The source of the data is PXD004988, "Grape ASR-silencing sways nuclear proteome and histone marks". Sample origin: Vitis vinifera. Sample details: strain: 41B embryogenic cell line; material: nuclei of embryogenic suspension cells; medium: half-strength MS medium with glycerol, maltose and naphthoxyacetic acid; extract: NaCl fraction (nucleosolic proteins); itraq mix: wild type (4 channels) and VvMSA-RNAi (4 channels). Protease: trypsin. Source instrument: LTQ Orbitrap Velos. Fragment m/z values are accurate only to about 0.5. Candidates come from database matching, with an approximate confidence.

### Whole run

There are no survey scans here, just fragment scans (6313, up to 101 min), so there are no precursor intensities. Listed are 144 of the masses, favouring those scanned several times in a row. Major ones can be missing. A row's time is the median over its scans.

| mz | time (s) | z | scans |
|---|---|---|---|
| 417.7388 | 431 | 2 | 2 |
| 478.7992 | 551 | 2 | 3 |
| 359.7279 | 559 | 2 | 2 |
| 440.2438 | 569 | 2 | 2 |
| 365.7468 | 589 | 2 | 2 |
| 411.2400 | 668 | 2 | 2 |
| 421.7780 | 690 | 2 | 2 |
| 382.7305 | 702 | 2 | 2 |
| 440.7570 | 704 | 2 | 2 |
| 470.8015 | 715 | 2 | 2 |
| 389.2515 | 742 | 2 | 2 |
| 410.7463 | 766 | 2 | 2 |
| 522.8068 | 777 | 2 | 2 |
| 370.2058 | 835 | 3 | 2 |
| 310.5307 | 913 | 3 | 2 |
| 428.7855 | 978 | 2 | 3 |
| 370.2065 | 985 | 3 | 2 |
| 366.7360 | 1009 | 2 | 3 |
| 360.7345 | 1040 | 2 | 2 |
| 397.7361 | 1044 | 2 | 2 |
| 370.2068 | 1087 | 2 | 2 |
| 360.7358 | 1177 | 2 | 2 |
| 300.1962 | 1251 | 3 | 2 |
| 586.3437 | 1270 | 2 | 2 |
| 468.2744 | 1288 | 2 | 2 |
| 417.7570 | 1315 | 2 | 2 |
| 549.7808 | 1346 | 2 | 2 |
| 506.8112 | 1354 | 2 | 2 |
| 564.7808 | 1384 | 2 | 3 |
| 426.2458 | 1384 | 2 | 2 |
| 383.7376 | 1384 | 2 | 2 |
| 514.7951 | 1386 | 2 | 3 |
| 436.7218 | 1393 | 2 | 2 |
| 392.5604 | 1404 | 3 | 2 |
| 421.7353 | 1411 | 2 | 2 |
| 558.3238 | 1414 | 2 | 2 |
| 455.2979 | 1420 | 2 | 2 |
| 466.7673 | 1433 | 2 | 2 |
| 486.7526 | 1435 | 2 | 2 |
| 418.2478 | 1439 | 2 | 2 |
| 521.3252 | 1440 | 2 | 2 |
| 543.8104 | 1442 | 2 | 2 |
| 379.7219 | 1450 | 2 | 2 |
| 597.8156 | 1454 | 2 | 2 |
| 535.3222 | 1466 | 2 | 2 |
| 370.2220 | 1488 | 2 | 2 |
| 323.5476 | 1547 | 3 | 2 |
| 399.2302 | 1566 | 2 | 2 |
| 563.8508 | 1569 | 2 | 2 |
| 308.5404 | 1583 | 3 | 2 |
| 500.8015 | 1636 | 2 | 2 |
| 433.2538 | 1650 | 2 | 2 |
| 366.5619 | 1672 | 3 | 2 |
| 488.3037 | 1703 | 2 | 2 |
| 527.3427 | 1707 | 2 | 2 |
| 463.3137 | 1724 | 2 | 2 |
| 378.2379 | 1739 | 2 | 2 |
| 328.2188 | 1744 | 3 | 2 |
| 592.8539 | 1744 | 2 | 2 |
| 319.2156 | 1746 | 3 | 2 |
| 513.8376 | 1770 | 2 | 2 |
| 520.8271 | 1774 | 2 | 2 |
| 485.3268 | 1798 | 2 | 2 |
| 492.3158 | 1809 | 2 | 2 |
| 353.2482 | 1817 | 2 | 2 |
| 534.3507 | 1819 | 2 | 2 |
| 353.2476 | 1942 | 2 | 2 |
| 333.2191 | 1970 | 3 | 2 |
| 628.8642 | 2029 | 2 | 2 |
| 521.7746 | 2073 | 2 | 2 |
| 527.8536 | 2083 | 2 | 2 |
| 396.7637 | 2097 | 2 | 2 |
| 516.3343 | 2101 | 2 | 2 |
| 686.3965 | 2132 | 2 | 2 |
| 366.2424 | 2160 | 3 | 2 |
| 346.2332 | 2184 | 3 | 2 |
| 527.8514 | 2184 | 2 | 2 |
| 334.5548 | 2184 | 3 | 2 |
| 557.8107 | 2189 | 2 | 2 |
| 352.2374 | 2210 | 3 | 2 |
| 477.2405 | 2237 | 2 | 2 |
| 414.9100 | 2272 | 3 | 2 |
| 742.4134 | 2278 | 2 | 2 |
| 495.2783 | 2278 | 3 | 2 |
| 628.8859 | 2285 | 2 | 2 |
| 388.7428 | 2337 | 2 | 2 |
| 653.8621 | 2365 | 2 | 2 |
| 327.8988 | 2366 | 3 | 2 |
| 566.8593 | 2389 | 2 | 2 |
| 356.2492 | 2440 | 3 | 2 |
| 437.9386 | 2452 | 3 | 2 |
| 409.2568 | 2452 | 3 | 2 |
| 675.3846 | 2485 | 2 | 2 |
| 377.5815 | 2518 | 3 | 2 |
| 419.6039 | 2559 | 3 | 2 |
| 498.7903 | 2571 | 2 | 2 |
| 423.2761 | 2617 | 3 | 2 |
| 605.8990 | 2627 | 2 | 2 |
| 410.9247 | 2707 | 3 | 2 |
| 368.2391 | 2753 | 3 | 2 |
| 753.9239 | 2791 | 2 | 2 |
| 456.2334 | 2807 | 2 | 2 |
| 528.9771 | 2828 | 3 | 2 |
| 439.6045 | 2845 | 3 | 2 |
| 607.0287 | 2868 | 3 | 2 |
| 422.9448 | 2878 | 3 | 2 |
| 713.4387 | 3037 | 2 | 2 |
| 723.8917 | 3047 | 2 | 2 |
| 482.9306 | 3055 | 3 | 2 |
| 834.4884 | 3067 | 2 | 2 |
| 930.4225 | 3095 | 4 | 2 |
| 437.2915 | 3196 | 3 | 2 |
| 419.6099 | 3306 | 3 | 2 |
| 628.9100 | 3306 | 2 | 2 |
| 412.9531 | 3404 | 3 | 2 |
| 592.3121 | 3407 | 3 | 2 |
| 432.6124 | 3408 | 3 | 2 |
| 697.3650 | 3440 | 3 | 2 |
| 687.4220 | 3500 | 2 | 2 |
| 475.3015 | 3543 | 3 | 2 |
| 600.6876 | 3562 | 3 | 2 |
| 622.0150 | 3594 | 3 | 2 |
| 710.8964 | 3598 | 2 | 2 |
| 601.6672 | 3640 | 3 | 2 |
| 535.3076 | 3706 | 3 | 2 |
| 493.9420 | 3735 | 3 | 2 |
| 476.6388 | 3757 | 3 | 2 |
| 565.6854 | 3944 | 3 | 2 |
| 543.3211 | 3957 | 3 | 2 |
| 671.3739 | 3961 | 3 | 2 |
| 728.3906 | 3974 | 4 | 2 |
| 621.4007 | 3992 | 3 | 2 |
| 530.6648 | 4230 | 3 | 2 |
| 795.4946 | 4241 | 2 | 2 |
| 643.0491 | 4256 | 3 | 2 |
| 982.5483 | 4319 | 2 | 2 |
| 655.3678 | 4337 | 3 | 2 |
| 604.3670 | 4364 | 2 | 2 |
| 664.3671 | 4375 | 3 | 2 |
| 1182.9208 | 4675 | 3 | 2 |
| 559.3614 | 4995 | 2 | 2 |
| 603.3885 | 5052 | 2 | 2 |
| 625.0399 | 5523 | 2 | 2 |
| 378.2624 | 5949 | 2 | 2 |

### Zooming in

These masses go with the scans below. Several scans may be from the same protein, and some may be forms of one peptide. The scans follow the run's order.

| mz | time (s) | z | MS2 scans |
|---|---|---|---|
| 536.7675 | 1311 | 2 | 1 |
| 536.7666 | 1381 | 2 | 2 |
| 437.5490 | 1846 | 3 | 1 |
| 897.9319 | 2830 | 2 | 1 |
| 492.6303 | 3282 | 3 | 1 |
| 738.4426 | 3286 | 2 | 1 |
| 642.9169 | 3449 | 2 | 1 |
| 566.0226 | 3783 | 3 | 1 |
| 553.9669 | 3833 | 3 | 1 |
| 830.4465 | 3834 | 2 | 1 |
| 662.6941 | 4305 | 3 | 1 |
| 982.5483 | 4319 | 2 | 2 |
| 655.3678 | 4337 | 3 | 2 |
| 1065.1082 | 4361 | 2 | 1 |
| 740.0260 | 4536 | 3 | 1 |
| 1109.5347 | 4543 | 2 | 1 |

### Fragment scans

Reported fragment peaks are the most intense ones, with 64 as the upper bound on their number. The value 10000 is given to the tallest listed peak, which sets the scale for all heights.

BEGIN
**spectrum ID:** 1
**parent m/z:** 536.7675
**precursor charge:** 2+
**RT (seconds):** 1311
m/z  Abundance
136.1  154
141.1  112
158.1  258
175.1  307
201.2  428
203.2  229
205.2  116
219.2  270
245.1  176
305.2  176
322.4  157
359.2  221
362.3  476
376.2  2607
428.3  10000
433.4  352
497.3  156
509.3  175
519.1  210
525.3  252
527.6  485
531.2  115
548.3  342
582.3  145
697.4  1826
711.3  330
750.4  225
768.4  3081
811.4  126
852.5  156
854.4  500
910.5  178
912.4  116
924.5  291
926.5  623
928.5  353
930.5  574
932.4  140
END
Matches: {"[iTRAQ8plex]-GYGDGGSR": 0.99}
Source protein: RRM domain-containing protein (VitviT2T_003349, A0ABY9BLY9)
Annotated peaks:
136.1  imm Y
158.1  y1-NH3
175.1  y1
359.2  y4-NH3
362.3  b1
376.2  y4
497.3  a2
525.3  b2
548.3  y6
582.3  b3
697.4  b4
711.3  y7
811.4  b6

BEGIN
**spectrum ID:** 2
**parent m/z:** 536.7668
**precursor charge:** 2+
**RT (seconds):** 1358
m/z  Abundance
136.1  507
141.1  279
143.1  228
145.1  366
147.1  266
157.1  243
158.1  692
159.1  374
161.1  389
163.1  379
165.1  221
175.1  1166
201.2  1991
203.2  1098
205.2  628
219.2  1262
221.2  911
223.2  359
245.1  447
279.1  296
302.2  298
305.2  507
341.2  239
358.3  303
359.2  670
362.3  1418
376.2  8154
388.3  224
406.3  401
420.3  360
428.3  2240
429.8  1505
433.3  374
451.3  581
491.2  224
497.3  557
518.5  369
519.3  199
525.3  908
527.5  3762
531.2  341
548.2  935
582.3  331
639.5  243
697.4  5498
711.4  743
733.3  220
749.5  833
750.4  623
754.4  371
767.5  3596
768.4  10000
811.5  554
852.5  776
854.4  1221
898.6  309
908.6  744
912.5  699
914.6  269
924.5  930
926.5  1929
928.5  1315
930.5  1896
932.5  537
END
Same precursor as scan 1. The peaks in common include that scan's b2, b3, b4, b6, y1, y4, y6 and y7.
Matches: {"[iTRAQ8plex]-GYGDGGSR": 0.99}
Source protein: RRM domain-containing protein (VitviT2T_003349, A0ABY9BLY9)
Annotated peaks:
136.1  imm Y
157.1  y1-H2O
158.1  y1-NH3
175.1  y1
245.1  y2-NH3
302.2  y3-NH3
359.2  y4-NH3
362.3  b1
376.2  y4
491.2  y5
497.3  a2
525.3  b2
527.5  parent-H2O²⁺
531.2  y6-NH3
548.2  y6
582.3  b3
697.4  b4
711.4  y7
754.4  b5
811.5  b6

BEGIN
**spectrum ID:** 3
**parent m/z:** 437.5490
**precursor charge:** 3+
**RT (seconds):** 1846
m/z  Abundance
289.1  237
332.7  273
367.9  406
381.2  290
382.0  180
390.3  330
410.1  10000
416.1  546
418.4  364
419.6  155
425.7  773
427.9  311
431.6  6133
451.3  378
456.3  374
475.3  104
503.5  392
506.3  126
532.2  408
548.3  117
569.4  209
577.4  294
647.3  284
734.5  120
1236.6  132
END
Matches: {"[iTRAQ8plex]-SGGASDGNWR": 0.95}
Source protein: RRM domain-containing protein (VitviT2T_003349, A0ABY9BLY9)
Annotated peaks:
332.7  b5²⁺
367.9  y6²⁺
381.2  b6-H2O²⁺
390.3  b6²⁺
410.1  b7-H2O²⁺
451.3  y9-H2O²⁺
475.3  y3
506.3  b3
532.2  y4
577.4  b4
647.3  y5
734.5  y6

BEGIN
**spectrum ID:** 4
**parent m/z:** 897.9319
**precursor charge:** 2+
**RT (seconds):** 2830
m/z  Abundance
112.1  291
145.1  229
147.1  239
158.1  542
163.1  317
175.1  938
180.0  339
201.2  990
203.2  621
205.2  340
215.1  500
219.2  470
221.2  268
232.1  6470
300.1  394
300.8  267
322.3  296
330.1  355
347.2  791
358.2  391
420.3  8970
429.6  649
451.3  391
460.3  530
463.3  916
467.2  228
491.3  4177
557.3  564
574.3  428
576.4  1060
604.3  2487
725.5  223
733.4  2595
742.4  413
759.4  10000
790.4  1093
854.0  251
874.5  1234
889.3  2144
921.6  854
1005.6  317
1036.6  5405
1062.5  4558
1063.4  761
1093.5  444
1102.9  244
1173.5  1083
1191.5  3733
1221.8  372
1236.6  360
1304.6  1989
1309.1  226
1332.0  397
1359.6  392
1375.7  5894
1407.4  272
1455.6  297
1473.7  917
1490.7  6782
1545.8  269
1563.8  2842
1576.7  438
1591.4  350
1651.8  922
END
Matches: {"[iTRAQ8plex]-DAIEGMN[Deamidated]GQNLDGR": 0.99}
Source protein: RRM domain-containing protein (VitviT2T_003349, A0ABY9BLY9)
Annotated peaks:
158.1  y1-NH3
175.1  y1
215.1  y2-NH3
232.1  y2
330.1  y3-NH3
347.2  y3
420.3  b1
460.3  y4
463.3  a2
491.3  b2
557.3  y5-NH3
574.3  y5
576.4  a3
604.3  b3
733.4  b4
742.4  y7-NH3
759.4  y7
790.4  b5
874.5  y8
921.6  b6
1005.6  y9
1036.6  b7
1062.5  y10
1063.4  y10 13C
1093.5  b8
1173.5  y11-H2O
1191.5  y11
1221.8  b9
1304.6  y12
1375.7  y13
1545.8  b12-H2O
1563.8  b12

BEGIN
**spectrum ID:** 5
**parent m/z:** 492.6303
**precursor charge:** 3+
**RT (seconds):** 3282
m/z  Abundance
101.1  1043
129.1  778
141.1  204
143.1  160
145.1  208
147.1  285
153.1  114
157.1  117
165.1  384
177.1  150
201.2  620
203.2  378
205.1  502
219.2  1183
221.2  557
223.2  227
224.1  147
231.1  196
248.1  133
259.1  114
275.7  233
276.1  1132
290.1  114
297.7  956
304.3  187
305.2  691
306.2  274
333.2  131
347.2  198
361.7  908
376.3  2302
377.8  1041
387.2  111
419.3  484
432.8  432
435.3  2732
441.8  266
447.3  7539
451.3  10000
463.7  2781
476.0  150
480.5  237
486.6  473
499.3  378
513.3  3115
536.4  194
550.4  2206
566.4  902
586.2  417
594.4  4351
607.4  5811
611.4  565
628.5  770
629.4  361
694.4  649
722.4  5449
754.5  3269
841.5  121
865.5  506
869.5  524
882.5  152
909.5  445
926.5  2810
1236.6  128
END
Matches: {"[iTRAQ8plex]-AAFQFGVK[iTRAQ8plex]": 0.99}
Source protein: Suppressor of mec-8 and unc-52 protein-like 2 (VitviT2T_016217, A0ABY9CSL4)
Annotated peaks:
276.1  y2²⁺
297.7  b3²⁺
361.7  b4²⁺
376.3  b1
377.8  y4²⁺
419.3  a2
435.3  b5²⁺
441.8  y5²⁺
447.3  b2
451.3  y1
463.7  b6²⁺
513.3  b7²⁺
550.4  y2
566.4  a3
594.4  b3
607.4  y3
722.4  b4
754.5  y4
865.5  y5-NH3
869.5  b5
882.5  y5
909.5  b6-NH3
926.5  b6

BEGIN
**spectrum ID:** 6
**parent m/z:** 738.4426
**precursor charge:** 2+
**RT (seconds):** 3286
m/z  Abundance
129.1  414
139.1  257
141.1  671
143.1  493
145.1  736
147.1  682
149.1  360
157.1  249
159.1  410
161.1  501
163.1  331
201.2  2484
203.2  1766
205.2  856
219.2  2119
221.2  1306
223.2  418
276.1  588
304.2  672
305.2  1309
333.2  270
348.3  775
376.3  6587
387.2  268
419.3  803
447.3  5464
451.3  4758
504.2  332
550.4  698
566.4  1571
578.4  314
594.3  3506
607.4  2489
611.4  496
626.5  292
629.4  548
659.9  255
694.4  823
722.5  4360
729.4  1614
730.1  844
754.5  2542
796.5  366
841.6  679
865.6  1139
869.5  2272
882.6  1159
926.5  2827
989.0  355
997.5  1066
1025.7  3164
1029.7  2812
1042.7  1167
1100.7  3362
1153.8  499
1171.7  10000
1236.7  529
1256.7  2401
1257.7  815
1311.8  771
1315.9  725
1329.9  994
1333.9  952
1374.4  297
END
Same neutral mass as scan 5, at another charge and at about the same time. The peaks in common include scan 5's b4, b5, b6, y1, y2, y3, y4 and y5.
Matches: {"[iTRAQ8plex]-AAFQFGVK[iTRAQ8plex]": 0.99}
Source protein: Suppressor of mec-8 and unc-52 protein-like 2 (VitviT2T_016217, A0ABY9CSL4)
Annotated peaks:
348.3  a1
376.3  b1
419.3  a2
447.3  b2
451.3  y1
550.4  y2
566.4  a3
594.3  b3
607.4  y3
694.4  a4
722.5  b4
729.4  parent-H2O²⁺
754.5  y4
841.6  a5
865.6  y5-NH3
869.5  b5
882.6  y5
926.5  b6
1025.7  b7
1029.7  y6
1100.7  y7

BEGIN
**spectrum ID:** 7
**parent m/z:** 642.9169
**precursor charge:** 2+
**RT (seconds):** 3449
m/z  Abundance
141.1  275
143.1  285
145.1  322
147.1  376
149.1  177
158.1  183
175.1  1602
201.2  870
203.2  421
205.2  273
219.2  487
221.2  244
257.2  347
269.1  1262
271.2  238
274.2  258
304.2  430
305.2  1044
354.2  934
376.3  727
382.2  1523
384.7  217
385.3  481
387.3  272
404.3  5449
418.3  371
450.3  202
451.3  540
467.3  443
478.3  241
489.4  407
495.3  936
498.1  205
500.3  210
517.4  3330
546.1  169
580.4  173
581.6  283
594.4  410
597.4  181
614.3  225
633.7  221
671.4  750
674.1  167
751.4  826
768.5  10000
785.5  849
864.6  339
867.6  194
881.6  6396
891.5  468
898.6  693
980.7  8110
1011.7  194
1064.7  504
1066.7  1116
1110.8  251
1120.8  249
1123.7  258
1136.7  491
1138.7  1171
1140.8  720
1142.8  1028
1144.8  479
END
Matches: {"[iTRAQ8plex]-VIPGNIIVR": 0.99}
Source protein: 50S ribosomal protein L27 (VitviT2T_003352, A0ABY9BLZ4)
Annotated peaks:
158.1  y1-NH3
175.1  y1
257.2  y2-NH3
274.2  y2
376.3  a1
384.7  y7²⁺
387.3  y3
404.3  b1
489.4  a2
500.3  y4
517.4  b2
751.4  y7-NH3
768.5  y7
785.5  b5
864.6  y8-NH3
881.6  y8
898.6  b6
1011.7  b7
1110.8  b8

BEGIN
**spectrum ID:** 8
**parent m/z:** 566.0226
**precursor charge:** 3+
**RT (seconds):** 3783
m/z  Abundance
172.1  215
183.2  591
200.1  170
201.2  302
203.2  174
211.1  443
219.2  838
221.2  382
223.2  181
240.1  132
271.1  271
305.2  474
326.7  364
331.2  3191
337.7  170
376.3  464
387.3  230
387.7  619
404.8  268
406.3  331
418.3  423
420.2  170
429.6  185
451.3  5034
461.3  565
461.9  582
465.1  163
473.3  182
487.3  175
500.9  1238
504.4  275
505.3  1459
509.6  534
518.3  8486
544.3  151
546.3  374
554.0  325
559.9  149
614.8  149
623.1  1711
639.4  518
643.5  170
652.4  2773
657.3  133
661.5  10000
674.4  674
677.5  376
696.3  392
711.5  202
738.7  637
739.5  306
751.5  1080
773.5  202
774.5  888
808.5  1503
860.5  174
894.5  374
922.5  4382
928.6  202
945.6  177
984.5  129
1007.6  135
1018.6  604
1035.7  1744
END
Matches: {"[iTRAQ8plex]-TVFVGNLPLK[iTRAQ8plex]": 0.99}
Source protein: RNA-binding protein 34 (RBM34, A0A438C7J8)
Annotated peaks:
331.2  y3²⁺
404.8  b5²⁺
406.3  b1
451.3  y1
461.9  b6²⁺
505.3  b2
518.3  b7²⁺
623.1  b9²⁺
652.4  b3
661.5  y3
751.5  b4
774.5  y4
808.5  b5
922.5  b6
928.6  y6-NH3
945.6  y6
1018.6  b7-NH3
1035.7  b7

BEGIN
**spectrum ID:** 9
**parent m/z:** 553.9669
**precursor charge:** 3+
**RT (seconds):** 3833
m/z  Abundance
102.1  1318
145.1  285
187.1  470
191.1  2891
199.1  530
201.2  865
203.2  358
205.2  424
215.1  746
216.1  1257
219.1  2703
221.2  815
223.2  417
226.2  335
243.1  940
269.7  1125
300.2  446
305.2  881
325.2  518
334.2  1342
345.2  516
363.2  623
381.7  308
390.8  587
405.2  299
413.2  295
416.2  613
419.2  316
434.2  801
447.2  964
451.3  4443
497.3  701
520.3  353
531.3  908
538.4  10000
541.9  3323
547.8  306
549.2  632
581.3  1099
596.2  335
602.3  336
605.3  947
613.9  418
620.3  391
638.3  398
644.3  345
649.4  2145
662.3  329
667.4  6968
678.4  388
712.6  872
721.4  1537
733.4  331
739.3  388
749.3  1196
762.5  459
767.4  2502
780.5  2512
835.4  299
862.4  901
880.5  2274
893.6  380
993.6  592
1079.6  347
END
Matches: {"AFSQFGEILESK[iTRAQ8plex]": 0.99}
Source protein: RRM domain-containing protein (VitviT2T_003349, A0ABY9BLY9)
Annotated peaks:
191.1  a2
201.2  b2-H2O
219.1  b2
226.2  y1²⁺
269.7  y2²⁺
334.2  y3²⁺
390.8  y4²⁺
416.2  b4-H2O
434.2  b4
447.2  y5²⁺
451.3  y1
497.3  b9²⁺
520.3  y2-H2O
531.3  y7-H2O²⁺
538.4  y2
581.3  b5
605.3  b11²⁺
613.9  y8²⁺
620.3  b6-H2O
638.3  b6
649.4  y3-H2O
667.4  y3
712.6  y10-H2O²⁺
721.4  y10²⁺
749.3  b7-H2O
762.5  y4-H2O
767.4  b7
780.5  y4
862.4  b8-H2O
880.5  b8
893.6  y5
993.6  b9
1079.6  y7

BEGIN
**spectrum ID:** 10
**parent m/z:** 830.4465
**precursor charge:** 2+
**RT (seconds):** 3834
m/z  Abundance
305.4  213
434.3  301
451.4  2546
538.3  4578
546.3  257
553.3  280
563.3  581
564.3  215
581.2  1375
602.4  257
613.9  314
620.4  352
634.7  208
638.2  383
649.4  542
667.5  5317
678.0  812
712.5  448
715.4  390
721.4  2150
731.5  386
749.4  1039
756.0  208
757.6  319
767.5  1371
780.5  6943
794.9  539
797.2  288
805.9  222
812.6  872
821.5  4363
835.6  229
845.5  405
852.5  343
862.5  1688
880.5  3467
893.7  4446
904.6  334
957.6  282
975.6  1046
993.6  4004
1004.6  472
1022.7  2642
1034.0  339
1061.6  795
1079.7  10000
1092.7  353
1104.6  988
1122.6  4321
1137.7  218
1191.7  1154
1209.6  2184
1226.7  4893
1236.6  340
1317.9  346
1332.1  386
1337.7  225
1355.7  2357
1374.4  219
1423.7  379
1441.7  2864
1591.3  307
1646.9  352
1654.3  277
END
Same neutral mass as scan 9, at another charge and at about the same time. Shared peaks include that scan's y1, y2, y3, y4, y5, y7, y8²⁺ and y10²⁺.
Matches: {"AFSQFGEILESK[iTRAQ8plex]": 0.99}
Source protein: RRM domain-containing protein (VitviT2T_003349, A0ABY9BLY9)
Annotated peaks:
451.4  y1
538.3  y2
553.3  a5
563.3  b5-H2O
581.2  b5
613.9  y8²⁺
620.4  b6-H2O
638.2  b6
649.4  y3-H2O
667.5  y3
678.0  y9²⁺
721.4  y10²⁺
749.4  b7-H2O
767.5  b7
780.5  y4
794.9  y11²⁺
821.5  parent-H2O²⁺
852.5  a8
862.5  b8-H2O
880.5  b8
893.7  y5
975.6  b9-H2O
993.6  b9
1004.6  y6-H2O
1022.7  y6
1061.6  y7-H2O
1079.7  y7
1104.6  b10-H2O
1122.6  b10
1191.7  b11-H2O
1209.6  b11
1226.7  y8
1337.7  y9-NH3
1441.7  y10

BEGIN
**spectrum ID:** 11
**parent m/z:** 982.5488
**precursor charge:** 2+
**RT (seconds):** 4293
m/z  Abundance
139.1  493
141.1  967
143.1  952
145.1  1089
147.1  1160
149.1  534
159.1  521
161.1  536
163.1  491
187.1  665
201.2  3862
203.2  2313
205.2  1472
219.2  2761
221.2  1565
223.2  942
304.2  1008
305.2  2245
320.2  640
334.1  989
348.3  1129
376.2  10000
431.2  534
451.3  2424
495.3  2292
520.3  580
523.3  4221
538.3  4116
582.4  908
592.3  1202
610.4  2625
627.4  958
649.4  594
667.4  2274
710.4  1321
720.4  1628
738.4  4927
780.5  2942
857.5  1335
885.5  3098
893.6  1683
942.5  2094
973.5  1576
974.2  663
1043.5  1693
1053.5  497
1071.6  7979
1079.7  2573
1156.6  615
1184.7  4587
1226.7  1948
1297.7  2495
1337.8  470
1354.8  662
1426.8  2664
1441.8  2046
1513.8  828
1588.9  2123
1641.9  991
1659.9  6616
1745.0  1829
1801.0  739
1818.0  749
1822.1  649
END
Relative to scan 9, this peptide measures about 304.20 Da heavier. Recurring here: scan 9's y1, y2, y3, y4, y5 and y7. Moved by the same mass: scan 9's b2 to 523.3, b4 to 738.4, b5 to 885.5, b6 to 942.5, b7 to 1071.6.
Matches: {"[iTRAQ8plex]-AFSQFGEILESK[iTRAQ8plex]": 0.99}
Source protein: RRM domain-containing protein (VitviT2T_003349, A0ABY9BLY9)
Annotated peaks:
348.3  a1
376.2  b1
451.3  y1
495.3  a2
520.3  y2-H2O
523.3  b2
538.3  y2
582.4  a3
592.3  b3-H2O
610.4  b3
649.4  y3-H2O
667.4  y3
710.4  a4
720.4  b4-H2O
738.4  b4
780.5  y4
857.5  a5
885.5  b5
893.6  y5
942.5  b6
973.5  parent-H2O²⁺
1043.5  a7
1053.5  b7-H2O
1071.6  b7
1079.7  y7
1156.6  a8
1184.7  b8
1226.7  y8
1297.7  b9
1337.8  y9-NH3
1354.8  y9
1426.8  b10
1441.8  y10
1513.8  b11
1588.9  y11

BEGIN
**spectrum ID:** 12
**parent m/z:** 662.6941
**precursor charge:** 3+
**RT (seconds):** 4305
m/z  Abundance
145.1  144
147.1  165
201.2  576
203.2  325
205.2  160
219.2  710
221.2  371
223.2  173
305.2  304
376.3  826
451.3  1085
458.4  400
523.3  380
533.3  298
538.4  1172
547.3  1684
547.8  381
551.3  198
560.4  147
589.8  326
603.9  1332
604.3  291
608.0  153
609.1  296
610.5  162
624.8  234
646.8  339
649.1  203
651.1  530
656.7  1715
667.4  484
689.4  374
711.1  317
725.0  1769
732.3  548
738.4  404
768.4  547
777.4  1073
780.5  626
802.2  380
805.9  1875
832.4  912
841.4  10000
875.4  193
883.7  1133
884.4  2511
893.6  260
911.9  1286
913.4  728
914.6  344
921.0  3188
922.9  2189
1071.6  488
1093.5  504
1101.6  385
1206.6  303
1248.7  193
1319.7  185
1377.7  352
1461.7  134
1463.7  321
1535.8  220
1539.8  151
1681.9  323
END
Against scan 11, this peptide measures about 21.98 Da heavier. Shared peaks include scan 11's b1, b2, b4, y1, y2, y3, y4 and y5. Shifted by that mass: that scan's b7 to 1093.5, b8 to 1206.6, b9 to 1319.7, b11 to 1535.8, y7 to 1101.6.
Matches: {"[iTRAQ8plex]-AFSQFGEILESK[iTRAQ8plex] + a sodium ion in place of a proton (+21.982 Da) (site open)": 0.90}
Source protein: RRM domain-containing protein (VitviT2T_003349, A0ABY9BLY9)
Annotated peaks:
376.3  b1
451.3  y1
523.3  b2
538.4  y2
547.3  b7²⁺
603.9  b8²⁺
624.8  y8²⁺
656.7  parent-H2O³⁺
667.4  y3
725.0  b10²⁺
732.3  y10²⁺
738.4  b4
768.4  b11²⁺
780.5  y4
805.9  y11²⁺
893.6  y5
1093.5  b7
1101.6  y7
1206.6  b8
1248.7  y8
1319.7  b9
1463.7  y10
1535.8  b11

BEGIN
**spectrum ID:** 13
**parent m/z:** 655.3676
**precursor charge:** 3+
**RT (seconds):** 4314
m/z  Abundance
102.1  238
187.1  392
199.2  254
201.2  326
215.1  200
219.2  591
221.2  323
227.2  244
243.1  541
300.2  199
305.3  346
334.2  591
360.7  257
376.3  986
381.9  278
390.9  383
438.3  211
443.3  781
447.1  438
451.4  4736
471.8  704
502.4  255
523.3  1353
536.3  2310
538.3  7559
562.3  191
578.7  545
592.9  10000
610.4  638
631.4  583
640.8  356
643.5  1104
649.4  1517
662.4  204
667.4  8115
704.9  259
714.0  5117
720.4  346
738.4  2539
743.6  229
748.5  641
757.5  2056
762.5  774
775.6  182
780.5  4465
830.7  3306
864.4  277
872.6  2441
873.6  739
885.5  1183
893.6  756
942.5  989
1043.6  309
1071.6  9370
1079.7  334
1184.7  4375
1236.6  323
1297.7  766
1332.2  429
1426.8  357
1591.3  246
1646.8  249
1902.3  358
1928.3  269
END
Same neutral mass as scan 11, in a different charge state and at about the same time. Shared peaks include scan 11's b9, b10, y1, y2, y3, y4, y5 and y7.
Matches: {"[iTRAQ8plex]-AFSQFGEILESK[iTRAQ8plex]": 0.99}
Source protein: RRM domain-containing protein (VitviT2T_003349, A0ABY9BLY9)
Annotated peaks:
334.2  y3²⁺
376.3  b1
390.9  y4²⁺
443.3  b5²⁺
451.4  y1
471.8  b6²⁺
523.3  b2
536.3  b7²⁺
538.3  y2
592.9  b8²⁺
610.4  b3
667.4  y3
704.9  b10-H2O²⁺
714.0  b10²⁺
720.4  b4-H2O
738.4  b4
748.5  b11-H2O²⁺
757.5  b11²⁺
762.5  y4-H2O
780.5  y4
885.5  b5
893.6  y5
942.5  b6
1071.6  b7
1079.7  y7
1184.7  b8
1297.7  b9
1426.8  b10

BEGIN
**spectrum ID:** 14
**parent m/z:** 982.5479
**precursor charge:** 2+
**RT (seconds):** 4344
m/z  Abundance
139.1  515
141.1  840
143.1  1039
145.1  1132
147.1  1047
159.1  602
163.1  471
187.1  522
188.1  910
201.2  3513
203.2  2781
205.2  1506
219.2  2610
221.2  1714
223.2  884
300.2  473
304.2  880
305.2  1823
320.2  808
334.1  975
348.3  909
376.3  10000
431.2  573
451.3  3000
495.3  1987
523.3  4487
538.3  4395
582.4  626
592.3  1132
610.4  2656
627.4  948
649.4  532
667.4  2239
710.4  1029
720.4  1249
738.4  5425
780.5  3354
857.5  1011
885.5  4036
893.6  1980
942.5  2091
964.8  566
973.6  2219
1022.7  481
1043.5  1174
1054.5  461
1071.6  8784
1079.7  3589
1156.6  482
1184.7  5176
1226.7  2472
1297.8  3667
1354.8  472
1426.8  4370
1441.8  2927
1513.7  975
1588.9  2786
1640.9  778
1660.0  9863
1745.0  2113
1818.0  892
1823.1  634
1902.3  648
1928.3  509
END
Same neutral mass as scan 13, at another charge and at about the same time. Shared peaks include that scan's b9, b10, y1, y2, y3, y4, y5 and y7.
Matches: {"[iTRAQ8plex]-AFSQFGEILESK[iTRAQ8plex]": 0.99}
Source protein: RRM domain-containing protein (VitviT2T_003349, A0ABY9BLY9)
Annotated peaks:
348.3  a1
376.3  b1
451.3  y1
495.3  a2
523.3  b2
538.3  y2
582.4  a3
592.3  b3-H2O
610.4  b3
649.4  y3-H2O
667.4  y3
710.4  a4
720.4  b4-H2O
738.4  b4
780.5  y4
857.5  a5
885.5  b5
893.6  y5
942.5  b6
973.6  parent-H2O²⁺
1022.7  y6
1043.5  a7
1054.5  b7-NH3
1071.6  b7
1079.7  y7
1156.6  a8
1184.7  b8
1226.7  y8
1297.8  b9
1354.8  y9
1426.8  b10
1441.8  y10
1513.7  b11
1588.9  y11

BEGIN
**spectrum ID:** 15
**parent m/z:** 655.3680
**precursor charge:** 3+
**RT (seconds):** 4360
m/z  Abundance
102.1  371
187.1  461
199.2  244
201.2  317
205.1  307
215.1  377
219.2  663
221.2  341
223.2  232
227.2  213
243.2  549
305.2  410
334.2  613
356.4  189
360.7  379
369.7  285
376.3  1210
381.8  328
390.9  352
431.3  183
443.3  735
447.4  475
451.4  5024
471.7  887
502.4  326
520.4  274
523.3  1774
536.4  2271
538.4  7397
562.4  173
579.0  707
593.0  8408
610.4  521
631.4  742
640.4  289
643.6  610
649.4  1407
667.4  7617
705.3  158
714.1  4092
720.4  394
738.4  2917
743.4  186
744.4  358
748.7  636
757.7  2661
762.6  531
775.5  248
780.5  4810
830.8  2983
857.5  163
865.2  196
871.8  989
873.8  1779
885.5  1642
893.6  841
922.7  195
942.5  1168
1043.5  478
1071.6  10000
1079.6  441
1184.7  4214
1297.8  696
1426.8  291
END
The same neutral mass as scan 11, in a different charge state. Recurring here: scan 11's b9, b10, y1, y2, y3, y4, y5 and y7.
Matches: {"[iTRAQ8plex]-AFSQFGEILESK[iTRAQ8plex]": 0.99}
Source protein: RRM domain-containing protein (VitviT2T_003349, A0ABY9BLY9)
Annotated peaks:
334.2  y3²⁺
376.3  b1
390.9  y4²⁺
447.4  y5²⁺
451.4  y1
471.7  b6²⁺
520.4  y2-H2O
523.3  b2
536.4  b7²⁺
538.4  y2
593.0  b8²⁺
610.4  b3
640.4  b9-H2O²⁺
667.4  y3
714.1  b10²⁺
720.4  b4-H2O
738.4  b4
757.7  b11²⁺
762.6  y4-H2O
780.5  y4
885.5  b5
893.6  y5
942.5  b6
1071.6  b7
1079.6  y7
1184.7  b8
1297.8  b9
1426.8  b10

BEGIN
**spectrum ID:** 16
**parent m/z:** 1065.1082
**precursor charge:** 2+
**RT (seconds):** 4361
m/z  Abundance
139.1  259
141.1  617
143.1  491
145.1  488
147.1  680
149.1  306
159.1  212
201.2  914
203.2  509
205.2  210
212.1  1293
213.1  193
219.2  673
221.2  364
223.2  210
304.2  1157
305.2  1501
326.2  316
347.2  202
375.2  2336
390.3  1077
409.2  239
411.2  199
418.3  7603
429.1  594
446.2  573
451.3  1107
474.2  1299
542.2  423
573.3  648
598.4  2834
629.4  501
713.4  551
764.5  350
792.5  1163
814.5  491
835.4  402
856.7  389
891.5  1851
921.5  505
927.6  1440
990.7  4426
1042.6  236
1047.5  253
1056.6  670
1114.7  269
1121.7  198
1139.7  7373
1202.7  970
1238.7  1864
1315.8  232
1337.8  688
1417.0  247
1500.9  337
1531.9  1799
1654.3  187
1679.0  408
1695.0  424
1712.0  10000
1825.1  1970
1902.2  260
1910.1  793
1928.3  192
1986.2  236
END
Matches: {"[iTRAQ8plex]-LPNYVVPDLTDFK[iTRAQ8plex]": 0.99}
Source protein: 39S ribosomal protein L41-A, mitochondrial (VitviT2T_027248, A0ABY9DPF8)
Annotated peaks:
390.3  a1
418.3  b1
451.3  y1
598.4  y2
629.4  b3
713.4  y3
764.5  a4
792.5  b4
814.5  y4
856.7  y12²⁺
891.5  b5
927.6  y5
990.7  b6
1042.6  y6
1121.7  y7-H2O
1139.7  y7
1202.7  b8
1238.7  y8
1315.8  b9
1337.8  y9
1417.0  b10
1500.9  y10
1531.9  b11
1679.0  b12
1695.0  y12-NH3
1712.0  y12

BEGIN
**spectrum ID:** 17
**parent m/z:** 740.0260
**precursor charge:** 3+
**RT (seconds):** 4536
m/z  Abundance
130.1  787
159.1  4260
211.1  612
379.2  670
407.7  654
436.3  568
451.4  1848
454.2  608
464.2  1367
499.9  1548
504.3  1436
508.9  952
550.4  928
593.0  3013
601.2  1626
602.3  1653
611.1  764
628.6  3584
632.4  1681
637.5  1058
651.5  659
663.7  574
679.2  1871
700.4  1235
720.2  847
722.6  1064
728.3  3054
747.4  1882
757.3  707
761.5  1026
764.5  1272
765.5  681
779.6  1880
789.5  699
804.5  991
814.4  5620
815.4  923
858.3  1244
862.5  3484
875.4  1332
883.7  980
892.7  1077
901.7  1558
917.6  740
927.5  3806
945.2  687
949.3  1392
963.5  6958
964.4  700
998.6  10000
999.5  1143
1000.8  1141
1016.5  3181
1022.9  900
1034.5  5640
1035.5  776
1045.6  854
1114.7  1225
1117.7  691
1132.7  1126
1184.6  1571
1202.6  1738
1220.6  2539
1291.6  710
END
Matches: {"[iTRAQ8plex]-C[Methylthio]FVGGLAWATDDQSLER": 0.90}
Source protein: RRM domain-containing protein (VitviT2T_003349, A0ABY9BLY9)
Annotated peaks:
159.1  imm W
379.2  b4²⁺
407.7  b5²⁺
454.2  b1
464.2  b6²⁺
499.9  b7²⁺
504.3  y4
508.9  y9-H2O²⁺
593.0  b8²⁺
601.2  b2
611.1  y10²⁺
628.6  b9²⁺
632.4  y5
637.5  y11-H2O²⁺
679.2  b10²⁺
700.4  b3
722.6  y13-H2O²⁺
747.4  y6
757.3  b4
814.4  b5
815.4  b5 13C
858.3  b13²⁺
862.5  y7
892.7  b14-H2O²⁺
901.7  b14²⁺
927.5  b6
963.5  y8
964.4  y8 13C
998.6  b7
999.5  b7 13C
1022.9  b16²⁺
1034.5  y9
1035.5  y9 13C
1184.6  b8
1202.6  y10-H2O
1220.6  y10
1291.6  y11

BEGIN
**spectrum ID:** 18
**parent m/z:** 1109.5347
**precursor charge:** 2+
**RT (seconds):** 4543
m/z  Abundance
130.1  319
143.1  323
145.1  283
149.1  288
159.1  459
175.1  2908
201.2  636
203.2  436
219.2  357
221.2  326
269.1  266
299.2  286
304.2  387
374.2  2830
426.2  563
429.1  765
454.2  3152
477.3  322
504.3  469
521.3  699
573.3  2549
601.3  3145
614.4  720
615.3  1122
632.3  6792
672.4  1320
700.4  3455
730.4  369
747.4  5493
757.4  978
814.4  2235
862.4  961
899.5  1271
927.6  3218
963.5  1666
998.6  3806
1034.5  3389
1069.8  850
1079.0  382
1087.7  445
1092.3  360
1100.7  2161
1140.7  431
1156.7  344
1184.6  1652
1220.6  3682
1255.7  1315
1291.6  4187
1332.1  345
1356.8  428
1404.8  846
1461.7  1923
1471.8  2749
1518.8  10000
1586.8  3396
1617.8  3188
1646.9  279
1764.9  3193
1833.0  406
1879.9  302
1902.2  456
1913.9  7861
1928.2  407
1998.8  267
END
The same neutral mass as scan 17, at another charge and at about the same time. Shared peaks include scan 17's y4, y5, y6, y7, y8, y9, y10 and y11.
Matches: {"[iTRAQ8plex]-C[Methylthio]FVGGLAWATDDQSLER": 0.99}
Source protein: RRM domain-containing protein (VitviT2T_003349, A0ABY9BLY9)
Annotated peaks:
159.1  imm W
175.1  y1
304.2  y2
426.2  a1
454.2  b1
504.3  y4
573.3  a2
601.3  b2
614.4  y5-H2O
615.3  y5-NH3
632.3  y5
672.4  a3
700.4  b3
730.4  y6-NH3
747.4  y6
757.4  b4
814.4  b5
862.4  y7
899.5  a6
927.6  b6
963.5  y8
998.6  b7
1034.5  y9
1100.7  parent-H2O²⁺
1156.7  a8
1184.6  b8
1220.6  y10
1255.7  b9
1291.6  y11
1356.8  b10
1404.8  y12
1461.7  y13
1471.8  b11
1518.8  y14
1586.8  b12
1617.8  y15
1764.9  y16

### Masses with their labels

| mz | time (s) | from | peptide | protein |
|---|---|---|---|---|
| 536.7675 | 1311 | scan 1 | [iTRAQ8plex]-GYGDGGSR | RRM domain-containing protein (A0ABY9BLY9) |
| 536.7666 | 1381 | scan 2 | [iTRAQ8plex]-GYGDGGSR | RRM domain-containing protein (A0ABY9BLY9) |
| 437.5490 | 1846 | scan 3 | [iTRAQ8plex]-SGGASDGNWR | RRM domain-containing protein (A0ABY9BLY9) |
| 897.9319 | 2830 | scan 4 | [iTRAQ8plex]-DAIEGMN[Deamidated]GQNLDGR | RRM domain-containing protein (A0ABY9BLY9) |
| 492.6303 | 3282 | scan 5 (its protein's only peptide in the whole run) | [iTRAQ8plex]-AAFQFGVK[iTRAQ8plex] | Suppressor of mec-8 and unc-52 protein-like 2 (A0ABY9CSL4) (rests on one peptide) |
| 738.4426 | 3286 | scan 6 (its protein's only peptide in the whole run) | [iTRAQ8plex]-AAFQFGVK[iTRAQ8plex] | Suppressor of mec-8 and unc-52 protein-like 2 (A0ABY9CSL4) (rests on one peptide) |
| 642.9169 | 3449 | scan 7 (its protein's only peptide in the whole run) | [iTRAQ8plex]-VIPGNIIVR | 50S ribosomal protein L27 (A0ABY9BLZ4) (rests on one peptide) |
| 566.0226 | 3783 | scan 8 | [iTRAQ8plex]-TVFVGNLPLK[iTRAQ8plex] | RBM34 |
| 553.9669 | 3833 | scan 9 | AFSQFGEILESK[iTRAQ8plex] | RRM domain-containing protein (A0ABY9BLY9) |
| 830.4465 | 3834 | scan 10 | AFSQFGEILESK[iTRAQ8plex] | RRM domain-containing protein (A0ABY9BLY9) |
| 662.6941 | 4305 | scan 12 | [iTRAQ8plex]-AFSQFGEILESK[iTRAQ8plex], carrying a sodium ion in place of a proton (+21.982 Da) at an undetermined site | RRM domain-containing protein (A0ABY9BLY9) |
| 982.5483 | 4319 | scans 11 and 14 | [iTRAQ8plex]-AFSQFGEILESK[iTRAQ8plex] | RRM domain-containing protein (A0ABY9BLY9) |
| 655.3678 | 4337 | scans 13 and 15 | [iTRAQ8plex]-AFSQFGEILESK[iTRAQ8plex] | RRM domain-containing protein (A0ABY9BLY9) |
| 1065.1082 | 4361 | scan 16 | [iTRAQ8plex]-LPNYVVPDLTDFK[iTRAQ8plex] | 39S ribosomal protein L41-A, mitochondrial (A0ABY9DPF8) |
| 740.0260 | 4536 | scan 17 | [iTRAQ8plex]-C[Methylthio]FVGGLAWATDDQSLER | RRM domain-containing protein (A0ABY9BLY9) |
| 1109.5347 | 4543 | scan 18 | [iTRAQ8plex]-C[Methylthio]FVGGLAWATDDQSLER | RRM domain-containing protein (A0ABY9BLY9) |

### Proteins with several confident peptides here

- Scans 1, 2, 3, 4, 9, 10, 11, 12, 13, 14, 15, 17 and 18: 5 peptides of RRM domain-containing protein (VitviT2T_003349, A0ABY9BLY9). These scans cover residues 10-38, 64-77, 141-148 and 152-161 of its 162 residues.